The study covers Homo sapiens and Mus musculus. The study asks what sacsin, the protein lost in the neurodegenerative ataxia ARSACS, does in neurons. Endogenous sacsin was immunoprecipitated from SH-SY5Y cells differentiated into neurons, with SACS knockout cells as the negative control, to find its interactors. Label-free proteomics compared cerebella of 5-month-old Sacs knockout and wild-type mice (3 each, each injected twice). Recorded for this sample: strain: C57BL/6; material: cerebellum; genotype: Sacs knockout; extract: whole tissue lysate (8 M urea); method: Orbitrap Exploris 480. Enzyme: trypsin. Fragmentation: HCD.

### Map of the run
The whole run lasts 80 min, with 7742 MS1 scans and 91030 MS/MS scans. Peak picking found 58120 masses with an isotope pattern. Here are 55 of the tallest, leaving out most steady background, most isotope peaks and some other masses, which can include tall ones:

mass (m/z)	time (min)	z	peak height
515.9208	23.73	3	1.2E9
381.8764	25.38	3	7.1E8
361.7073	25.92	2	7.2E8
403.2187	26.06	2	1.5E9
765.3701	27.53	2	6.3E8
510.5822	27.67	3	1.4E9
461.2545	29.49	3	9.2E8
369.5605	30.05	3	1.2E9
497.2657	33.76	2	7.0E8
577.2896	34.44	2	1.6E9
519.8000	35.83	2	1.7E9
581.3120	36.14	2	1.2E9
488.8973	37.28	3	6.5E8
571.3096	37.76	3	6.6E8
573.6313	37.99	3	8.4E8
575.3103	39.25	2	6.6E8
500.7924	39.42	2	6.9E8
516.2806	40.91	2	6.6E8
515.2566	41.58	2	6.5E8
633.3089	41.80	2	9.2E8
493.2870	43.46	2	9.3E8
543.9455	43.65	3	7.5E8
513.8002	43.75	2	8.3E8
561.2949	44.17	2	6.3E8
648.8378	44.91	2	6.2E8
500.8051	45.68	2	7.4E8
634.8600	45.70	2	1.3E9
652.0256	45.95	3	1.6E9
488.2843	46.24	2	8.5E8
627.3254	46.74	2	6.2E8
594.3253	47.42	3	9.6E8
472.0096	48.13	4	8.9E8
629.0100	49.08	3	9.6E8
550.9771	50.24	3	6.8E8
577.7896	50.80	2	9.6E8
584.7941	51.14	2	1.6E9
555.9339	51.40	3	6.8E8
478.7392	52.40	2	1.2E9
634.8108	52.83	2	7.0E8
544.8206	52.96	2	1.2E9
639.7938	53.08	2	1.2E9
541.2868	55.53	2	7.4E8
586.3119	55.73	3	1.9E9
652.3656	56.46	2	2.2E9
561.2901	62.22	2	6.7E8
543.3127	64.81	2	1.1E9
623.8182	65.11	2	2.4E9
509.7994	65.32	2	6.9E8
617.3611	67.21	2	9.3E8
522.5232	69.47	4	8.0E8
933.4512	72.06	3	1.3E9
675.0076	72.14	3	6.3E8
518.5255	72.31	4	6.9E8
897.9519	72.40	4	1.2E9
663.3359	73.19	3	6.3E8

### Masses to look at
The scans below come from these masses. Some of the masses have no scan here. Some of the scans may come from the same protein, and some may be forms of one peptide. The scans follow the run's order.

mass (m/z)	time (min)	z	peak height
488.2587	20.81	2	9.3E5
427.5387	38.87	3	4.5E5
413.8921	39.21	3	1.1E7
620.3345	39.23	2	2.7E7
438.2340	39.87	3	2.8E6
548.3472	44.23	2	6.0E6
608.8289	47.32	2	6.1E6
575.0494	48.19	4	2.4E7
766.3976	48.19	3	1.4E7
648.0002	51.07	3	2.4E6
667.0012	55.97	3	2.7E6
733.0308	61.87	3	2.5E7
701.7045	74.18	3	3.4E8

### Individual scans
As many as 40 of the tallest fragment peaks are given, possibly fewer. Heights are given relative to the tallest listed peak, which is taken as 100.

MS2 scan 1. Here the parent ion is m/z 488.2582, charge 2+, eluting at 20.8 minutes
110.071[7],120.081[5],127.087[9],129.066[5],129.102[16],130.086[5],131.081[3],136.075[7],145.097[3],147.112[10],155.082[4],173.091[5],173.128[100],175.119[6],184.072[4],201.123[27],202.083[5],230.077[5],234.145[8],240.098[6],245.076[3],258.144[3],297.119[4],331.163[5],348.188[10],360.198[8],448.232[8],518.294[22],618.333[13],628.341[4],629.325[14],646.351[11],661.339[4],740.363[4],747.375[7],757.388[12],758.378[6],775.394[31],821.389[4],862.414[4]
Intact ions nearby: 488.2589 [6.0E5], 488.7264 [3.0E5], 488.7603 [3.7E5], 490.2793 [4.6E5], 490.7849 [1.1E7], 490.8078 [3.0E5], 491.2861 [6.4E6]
Labelled peaks: 147.112 y1 +K | 234.145 y2 +S | 348.188 y3 +N | 518.294 y5 +GL | 646.351 y6 +Q | 775.394 y7 +E | 201.123 b2 +SL | 129.102 y1-H2O | 130.086 y1-NH3 | 331.163 y3-NH3 | 629.325 y6-NH3 | 757.388 y7-H2O | 173.128 a2 | 184.072 NS-H2O internal | 202.083 NS internal
Sequence: SLEQGLNSK
Confidence: very high
Next best: none in contention

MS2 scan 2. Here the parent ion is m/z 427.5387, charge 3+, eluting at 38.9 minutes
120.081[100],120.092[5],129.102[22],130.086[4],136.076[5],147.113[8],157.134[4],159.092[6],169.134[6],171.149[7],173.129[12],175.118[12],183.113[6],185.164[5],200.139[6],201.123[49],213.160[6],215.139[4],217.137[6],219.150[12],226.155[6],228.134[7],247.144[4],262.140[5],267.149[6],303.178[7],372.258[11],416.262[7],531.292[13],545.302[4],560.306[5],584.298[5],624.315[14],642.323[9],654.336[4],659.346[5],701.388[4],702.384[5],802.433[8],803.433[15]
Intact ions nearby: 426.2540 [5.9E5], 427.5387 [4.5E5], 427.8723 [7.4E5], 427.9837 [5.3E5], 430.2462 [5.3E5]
Labelled peaks: 175.118 y1 +R | 303.178 y2 +Q | 416.262 y3 +I | 531.292 y4 +D | 659.346 y5 +Q | 642.323 y5-NH3 | 120.081 F immonium | 159.092 W immonium
Sequence: WGGSSFQDIQR
Confidence: very high
Next best: none in contention

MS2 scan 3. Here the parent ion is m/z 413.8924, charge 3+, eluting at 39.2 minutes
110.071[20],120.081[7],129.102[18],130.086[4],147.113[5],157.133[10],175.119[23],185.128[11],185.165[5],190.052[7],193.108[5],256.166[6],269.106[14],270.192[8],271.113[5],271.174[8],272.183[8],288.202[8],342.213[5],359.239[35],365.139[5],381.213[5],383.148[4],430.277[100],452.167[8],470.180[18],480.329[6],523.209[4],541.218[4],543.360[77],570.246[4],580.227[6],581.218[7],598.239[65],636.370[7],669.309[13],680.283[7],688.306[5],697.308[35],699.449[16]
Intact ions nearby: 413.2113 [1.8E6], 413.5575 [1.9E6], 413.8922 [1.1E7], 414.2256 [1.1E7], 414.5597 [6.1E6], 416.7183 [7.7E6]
Labelled peaks: 175.119 y1 +R | 288.202 y2 +L | 359.239 y3 +A | 430.277 y4 +A | 543.360 y5 +L | 272.183 y5²⁺ | 699.449 y7 +GV | 269.106 b2 +HM | 383.148 b3 +N | 470.180 b4 +S | 541.218 b5 +A | 271.113 b5²⁺ | 598.239 b6 +G | 697.308 b7 +V | 270.192 y2-H2O | 271.174 y2-NH3 | 342.213 y3-NH3 | 365.139 b3-H2O | 452.167 b4-H2O | 523.209 b5-H2O | 580.227 b6-H2O | 581.218 b6-NH3 | 680.283 b7-NH3 | 570.246 a6 | 669.309 a7 | 157.133 LA-CO internal | 185.128 LA internal | 256.166 LAA internal | 110.071 H immonium
Sequence: HMNSAGVLAALR
Confidence: very high
Next best: none in contention

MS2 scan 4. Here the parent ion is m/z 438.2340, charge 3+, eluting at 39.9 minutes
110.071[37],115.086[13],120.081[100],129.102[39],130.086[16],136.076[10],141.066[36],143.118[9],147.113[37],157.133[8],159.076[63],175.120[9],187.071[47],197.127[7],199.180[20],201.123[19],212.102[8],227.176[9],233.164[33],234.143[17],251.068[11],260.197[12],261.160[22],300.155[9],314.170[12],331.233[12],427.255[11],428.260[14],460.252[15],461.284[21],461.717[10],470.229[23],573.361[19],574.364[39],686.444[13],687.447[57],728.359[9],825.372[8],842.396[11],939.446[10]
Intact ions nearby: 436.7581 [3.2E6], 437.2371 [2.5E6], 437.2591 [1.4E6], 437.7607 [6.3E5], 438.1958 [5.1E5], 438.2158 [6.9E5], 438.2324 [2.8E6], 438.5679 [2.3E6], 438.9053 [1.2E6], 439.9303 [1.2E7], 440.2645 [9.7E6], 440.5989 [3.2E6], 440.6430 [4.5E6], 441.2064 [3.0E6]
Labelled peaks: 147.113 y1 +K | 234.143 y2 +S | 728.359 y7 | 842.396 y8 +N | 939.446 y9 +P | 470.229 y9²⁺ | 261.160 b2 +FL | 129.102 y1-H2O | 130.086 y1-NH3 | 825.372 y8-NH3 | 461.717 y9-NH3²⁺ | 233.164 a2 | 120.081 F immonium
Sequence: FLIPNAS(-18.01)QPESK
Confidence: low
Next best: FLIPNASQPE(-18.01)SK - very low
The peaks do not settle the modification site.

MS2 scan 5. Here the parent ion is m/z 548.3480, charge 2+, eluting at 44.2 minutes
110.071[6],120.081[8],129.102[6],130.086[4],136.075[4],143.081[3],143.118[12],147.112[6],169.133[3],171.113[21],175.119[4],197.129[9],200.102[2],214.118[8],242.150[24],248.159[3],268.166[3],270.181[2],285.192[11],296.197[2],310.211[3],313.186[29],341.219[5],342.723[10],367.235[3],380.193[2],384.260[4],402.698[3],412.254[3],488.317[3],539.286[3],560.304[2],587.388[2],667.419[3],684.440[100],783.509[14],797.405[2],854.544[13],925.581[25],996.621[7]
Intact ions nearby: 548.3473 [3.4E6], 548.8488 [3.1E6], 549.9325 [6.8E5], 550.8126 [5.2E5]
Labelled peaks: 175.119 y1 +R | 488.317 y4 +IIS | 587.388 y5 +V | 684.440 y6 +P | 342.723 y6²⁺ | 783.509 y7 +V | 854.544 y8 +A | 925.581 y9 +A | 996.621 y10 +A | 171.113 b2 +VA | 242.150 b3 +A | 313.186 b4 +A | 412.254 b5 +V | 285.192 y5-H2O²⁺ | 667.419 y6-NH3 | 143.118 a2 | 384.260 a5 | 143.081 AA internal | 169.133 VP-CO internal | 197.129 VP internal | 214.118 AAA internal | 268.166 AVP internal | 296.197 VPV internal | 310.211 PVI internal | 367.235 AVPV internal
Sequence: VAAAVPVIISR
Confidence: very high
Next best: none in contention

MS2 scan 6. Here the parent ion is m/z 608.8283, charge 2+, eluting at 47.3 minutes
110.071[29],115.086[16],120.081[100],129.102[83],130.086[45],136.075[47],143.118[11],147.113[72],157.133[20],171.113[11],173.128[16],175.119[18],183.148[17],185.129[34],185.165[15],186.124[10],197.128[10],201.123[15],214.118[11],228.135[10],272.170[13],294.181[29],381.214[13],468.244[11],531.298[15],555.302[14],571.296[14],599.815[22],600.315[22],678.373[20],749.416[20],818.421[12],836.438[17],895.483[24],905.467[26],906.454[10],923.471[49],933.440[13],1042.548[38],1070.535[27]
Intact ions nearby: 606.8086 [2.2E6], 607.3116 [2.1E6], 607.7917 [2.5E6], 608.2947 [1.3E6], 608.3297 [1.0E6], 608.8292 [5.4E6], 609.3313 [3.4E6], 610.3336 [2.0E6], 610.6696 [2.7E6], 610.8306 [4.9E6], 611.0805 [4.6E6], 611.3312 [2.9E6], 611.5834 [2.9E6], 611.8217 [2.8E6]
Labelled peaks: 147.113 y1 +K | 294.181 y2 +F | 381.214 y3 +S | 468.244 y4 +S | 531.298 b4 | 678.373 b5 +F | 749.416 b6 +A | 836.438 b7 +S | 923.471 b8 +S | 1070.535 b9 +F | 129.102 y1-H2O | 130.086 y1-NH3 | 1042.548 y9-H2O | 818.421 b7-H2O | 905.467 b8-H2O | 906.454 b8-NH3 | 895.483 a8 | 599.815 prec-H2O²⁺ | 600.315 prec-NH3²⁺ | 120.081 F immonium
Sequence: RNFLFASSFK
Confidence: very high
Next best: none in contention

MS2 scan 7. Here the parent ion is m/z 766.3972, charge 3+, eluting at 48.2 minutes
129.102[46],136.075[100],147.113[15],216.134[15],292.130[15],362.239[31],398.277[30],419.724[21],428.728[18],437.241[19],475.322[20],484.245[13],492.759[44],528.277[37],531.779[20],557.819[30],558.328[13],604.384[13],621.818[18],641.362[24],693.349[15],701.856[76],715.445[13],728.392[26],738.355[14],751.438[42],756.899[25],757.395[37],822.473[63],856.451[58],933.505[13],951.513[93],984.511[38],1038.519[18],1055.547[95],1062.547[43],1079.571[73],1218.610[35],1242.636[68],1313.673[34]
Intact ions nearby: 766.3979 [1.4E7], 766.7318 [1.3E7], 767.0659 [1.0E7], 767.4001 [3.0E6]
Labelled peaks: 147.113 y1 +K | 362.239 y3 +SK | 475.322 y4 +I | 751.438 y6 +FE | 822.473 y7 +A | 951.513 y8 +E | 1079.571 y9 +Q | 1242.636 y10 +Y | 621.818 y10²⁺ | 1313.673 y11 +A | 398.277 b4 | 641.362 b6 +DQ | 728.392 b7 +S | 856.451 b8 +Q | 428.728 b8²⁺ | 984.511 b9 +Q | 492.759 b9²⁺ | 1055.547 b10 +A | 528.277 b10²⁺ | 1218.610 b11 +Y | 738.355 b13²⁺ +QE | 129.102 y1-H2O | 933.505 y8-H2O | 1062.547 y9-NH3 | 531.779 y9-NH3²⁺ | 419.724 b8-H2O²⁺ | 484.245 b9-NH3²⁺ | 1038.519 b10-NH3 | 216.134 SK internal | 292.130 YQ internal | 136.075 Y immonium
Sequence: KGIVDQSQQAYQEAFEISKK
Confidence: very high
Next best: none in contention

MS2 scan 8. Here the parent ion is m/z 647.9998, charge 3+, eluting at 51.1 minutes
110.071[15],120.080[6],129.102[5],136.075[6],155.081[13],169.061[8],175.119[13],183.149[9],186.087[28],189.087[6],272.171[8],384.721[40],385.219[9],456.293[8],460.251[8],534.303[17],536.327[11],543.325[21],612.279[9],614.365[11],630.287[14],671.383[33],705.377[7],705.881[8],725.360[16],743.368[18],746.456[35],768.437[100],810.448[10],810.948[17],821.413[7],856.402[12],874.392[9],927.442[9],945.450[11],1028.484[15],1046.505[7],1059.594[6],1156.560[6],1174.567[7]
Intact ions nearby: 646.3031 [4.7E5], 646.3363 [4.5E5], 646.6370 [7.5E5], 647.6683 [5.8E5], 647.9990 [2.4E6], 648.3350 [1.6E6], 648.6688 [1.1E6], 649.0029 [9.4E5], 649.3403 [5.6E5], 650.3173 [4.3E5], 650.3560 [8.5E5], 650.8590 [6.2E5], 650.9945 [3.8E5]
Labelled peaks: 175.119 y1 +R | 272.171 y2 +P | 456.293 y4 +AL | 543.325 y5 +S | 614.365 y6 +A | 671.383 y7 +G | 768.437 y8 +P | 384.721 y8²⁺ | 630.287 b5 | 743.368 b6 +I | 945.450 b8 +MA | 1046.505 b9 +T | 1174.567 b10 +Q | 612.279 b5-H2O | 725.360 b6-H2O | 856.402 b7-H2O | 927.442 b8-H2O | 1028.484 b9-H2O | 189.087 a2 | 155.081 PG internal | 110.071 H immonium | 136.075 Y immonium
Sequence: ESIYHIMATQPGASALPR
Confidence: very high
Next best: none in contention

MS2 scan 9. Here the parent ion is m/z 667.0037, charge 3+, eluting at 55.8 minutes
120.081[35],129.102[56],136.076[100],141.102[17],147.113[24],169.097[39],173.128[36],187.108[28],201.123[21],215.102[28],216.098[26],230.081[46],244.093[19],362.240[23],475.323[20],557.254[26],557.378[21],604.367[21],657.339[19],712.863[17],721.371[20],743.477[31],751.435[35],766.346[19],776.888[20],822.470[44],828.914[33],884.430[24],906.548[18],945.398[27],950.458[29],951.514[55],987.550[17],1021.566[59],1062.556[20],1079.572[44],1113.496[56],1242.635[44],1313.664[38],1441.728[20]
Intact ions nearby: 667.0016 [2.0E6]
Against scan 7, the neutral mass is about 298.18 Da lighter. The peaks in common include that scan's y3, y4, y6, y7, y8, y9, y10 and y11.
Labelled peaks: 147.113 y1 +K | 362.240 y3 +SK | 475.323 y4 +I | 604.367 y5 +E | 751.435 y6 +F | 822.470 y7 +A | 951.514 y8 +E | 1079.572 y9 +Q | 1242.635 y10 +Y | 1313.664 y11 +A | 657.339 y11²⁺ | 1441.728 y12 +Q | 721.371 y12²⁺ | 828.914 y14²⁺ +SQ | 950.458 y16²⁺ +DQ | 215.102 b2 +VD | 129.102 y1-H2O | 776.888 y13-NH3²⁺ | 884.430 y15-NH3²⁺ | 187.108 a2 | 173.128 IS-CO internal | 201.123 IS internal | 216.098 QS internal | 244.093 DQ internal | 120.081 F immonium | 136.076 Y immonium
Sequence: VDQSQQAYQEAFEISKK
Confidence: high
Next best: none in contention

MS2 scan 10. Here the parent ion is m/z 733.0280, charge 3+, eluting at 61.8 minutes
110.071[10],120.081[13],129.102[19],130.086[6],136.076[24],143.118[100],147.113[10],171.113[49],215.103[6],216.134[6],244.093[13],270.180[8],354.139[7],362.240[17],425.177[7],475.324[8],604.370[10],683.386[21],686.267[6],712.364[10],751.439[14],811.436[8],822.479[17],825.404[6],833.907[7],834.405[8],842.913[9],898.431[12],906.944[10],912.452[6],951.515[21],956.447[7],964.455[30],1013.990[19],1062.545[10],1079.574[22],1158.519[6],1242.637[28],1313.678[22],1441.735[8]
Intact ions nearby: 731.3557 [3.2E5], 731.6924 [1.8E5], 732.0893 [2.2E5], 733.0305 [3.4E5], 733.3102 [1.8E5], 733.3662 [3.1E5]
Against scan 7, the neutral mass is about 100.11 Da lighter. The peaks in common include that scan's y3, y4, y6, y7, y8, y9, y10 and y11.
Labelled peaks: 147.113 y1 +K | 362.240 y3 +SK | 475.324 y4 +I | 604.370 y5 +E | 751.439 y6 +F | 822.479 y7 +A | 951.515 y8 +E | 1079.574 y9 +Q | 1242.637 y10 +Y | 1313.678 y11 +A | 1441.735 y12 +Q | 842.913 y14²⁺ +S(+27.99)Q | 906.944 y15²⁺ +Q | 964.455 y16²⁺ +D | 1013.990 y17²⁺ +V | 171.113 b2 +GI | 270.180 b3 +V | 129.102 y1-H2O | 130.086 y1-NH3 | 1062.545 y9-NH3 | 712.364 y12-H2O²⁺ | 833.907 y14-H2O²⁺ | 834.405 y14-NH3²⁺ | 898.431 y15-NH3²⁺ | 143.118 a2 | 215.103 VD internal | 216.134 SK internal | 244.093 DQ internal | 120.081 F immonium | 136.076 Y immonium
Sequence: GIVDQS(+27.99)QQAYQEAFEISKK
Confidence: high
Next best: none in contention

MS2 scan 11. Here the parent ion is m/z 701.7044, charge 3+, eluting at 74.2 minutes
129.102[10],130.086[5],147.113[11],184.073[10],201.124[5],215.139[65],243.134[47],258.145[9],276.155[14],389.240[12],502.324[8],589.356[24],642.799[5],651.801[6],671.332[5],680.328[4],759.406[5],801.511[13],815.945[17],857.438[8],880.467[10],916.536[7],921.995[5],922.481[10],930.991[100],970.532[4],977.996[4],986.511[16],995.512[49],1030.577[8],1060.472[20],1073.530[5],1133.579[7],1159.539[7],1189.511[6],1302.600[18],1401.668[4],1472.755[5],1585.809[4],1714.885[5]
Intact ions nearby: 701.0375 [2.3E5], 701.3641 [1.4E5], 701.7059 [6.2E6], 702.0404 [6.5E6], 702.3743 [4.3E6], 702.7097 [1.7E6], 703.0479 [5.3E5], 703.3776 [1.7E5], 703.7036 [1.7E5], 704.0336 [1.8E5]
Labelled peaks: 147.113 y1 +K | 276.155 y2 +E | 389.240 y3 +L | 502.324 y4 +L | 589.356 y5 +S | 801.511 y7 +VL | 916.536 y8 +D | 1030.577 y9 +N | 1133.579 y10 +C | 759.406 y13²⁺ +RDI | 815.945 y14²⁺ +L | 880.467 y15²⁺ +E | 930.991 y16²⁺ +T | 995.512 y17²⁺ +E | 243.134 b2 +IE | 857.438 b7 | 1073.530 b9 +IC | 1302.600 b11 +ND | 651.801 b11²⁺ | 1401.668 b12 +V | 129.102 y1-H2O | 130.086 y1-NH3 | 258.145 y2-H2O | 922.481 y16-NH3²⁺ | 986.511 y17-H2O²⁺ | 642.799 b11-H2O²⁺ | 215.139 a2 | 201.124 LS internal
Sequence: IETELRDICNDVLSLLEK
Confidence: very high
Next best: none in contention

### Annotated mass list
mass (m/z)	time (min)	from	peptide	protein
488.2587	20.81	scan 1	SLEQGLNSK	Plekhd1
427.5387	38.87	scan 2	WGGSSFQDIQR	Lgi1
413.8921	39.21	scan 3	HMNSAGVLAALR	Bpnt1
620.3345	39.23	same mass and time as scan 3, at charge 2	HMNSAGVLAALR	Bpnt1
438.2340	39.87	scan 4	FLIPNAS(-18.01)QPESK (site uncertain)	Ywhaz
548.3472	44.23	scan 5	VAAAVPVIISR	Drap1
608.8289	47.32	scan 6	RNFLFASSFK	Lgi1
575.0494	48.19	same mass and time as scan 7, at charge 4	KGIVDQSQQAYQEAFEISKK	Ywhaz
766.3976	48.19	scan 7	KGIVDQSQQAYQEAFEISKK	Ywhaz
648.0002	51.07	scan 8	ESIYHIMATQPGASALPR	Plekhd1
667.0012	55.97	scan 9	VDQSQQAYQEAFEISKK	Ywhaz
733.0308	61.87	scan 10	GIVDQS(+27.99)QQAYQEAFEISKK	Ywhaz
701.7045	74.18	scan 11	IETELRDICNDVLSLLEK	Ywhaz

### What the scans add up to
- Scans 1 and 8: 2 peptides of Pleckstrin homology domain-containing family D member 1 (Plekhd1, B2RPU2). These scans cover residues 374-382 and 485-502 of its 505 residues.
- Scans 2 and 6: 2 peptides of Leucine-rich glioma-inactivated protein 1 (Lgi1, Q9JIA1). These scans cover residues 460-470 and 533-542 of its 557 residues.
- Scans 4, 7, 9, 10 and 11: 5 peptides of 14-3-3 protein zeta/delta (Ywhaz, P63101). These scans cover residues 86-115 and 139-158 of its 245 residues.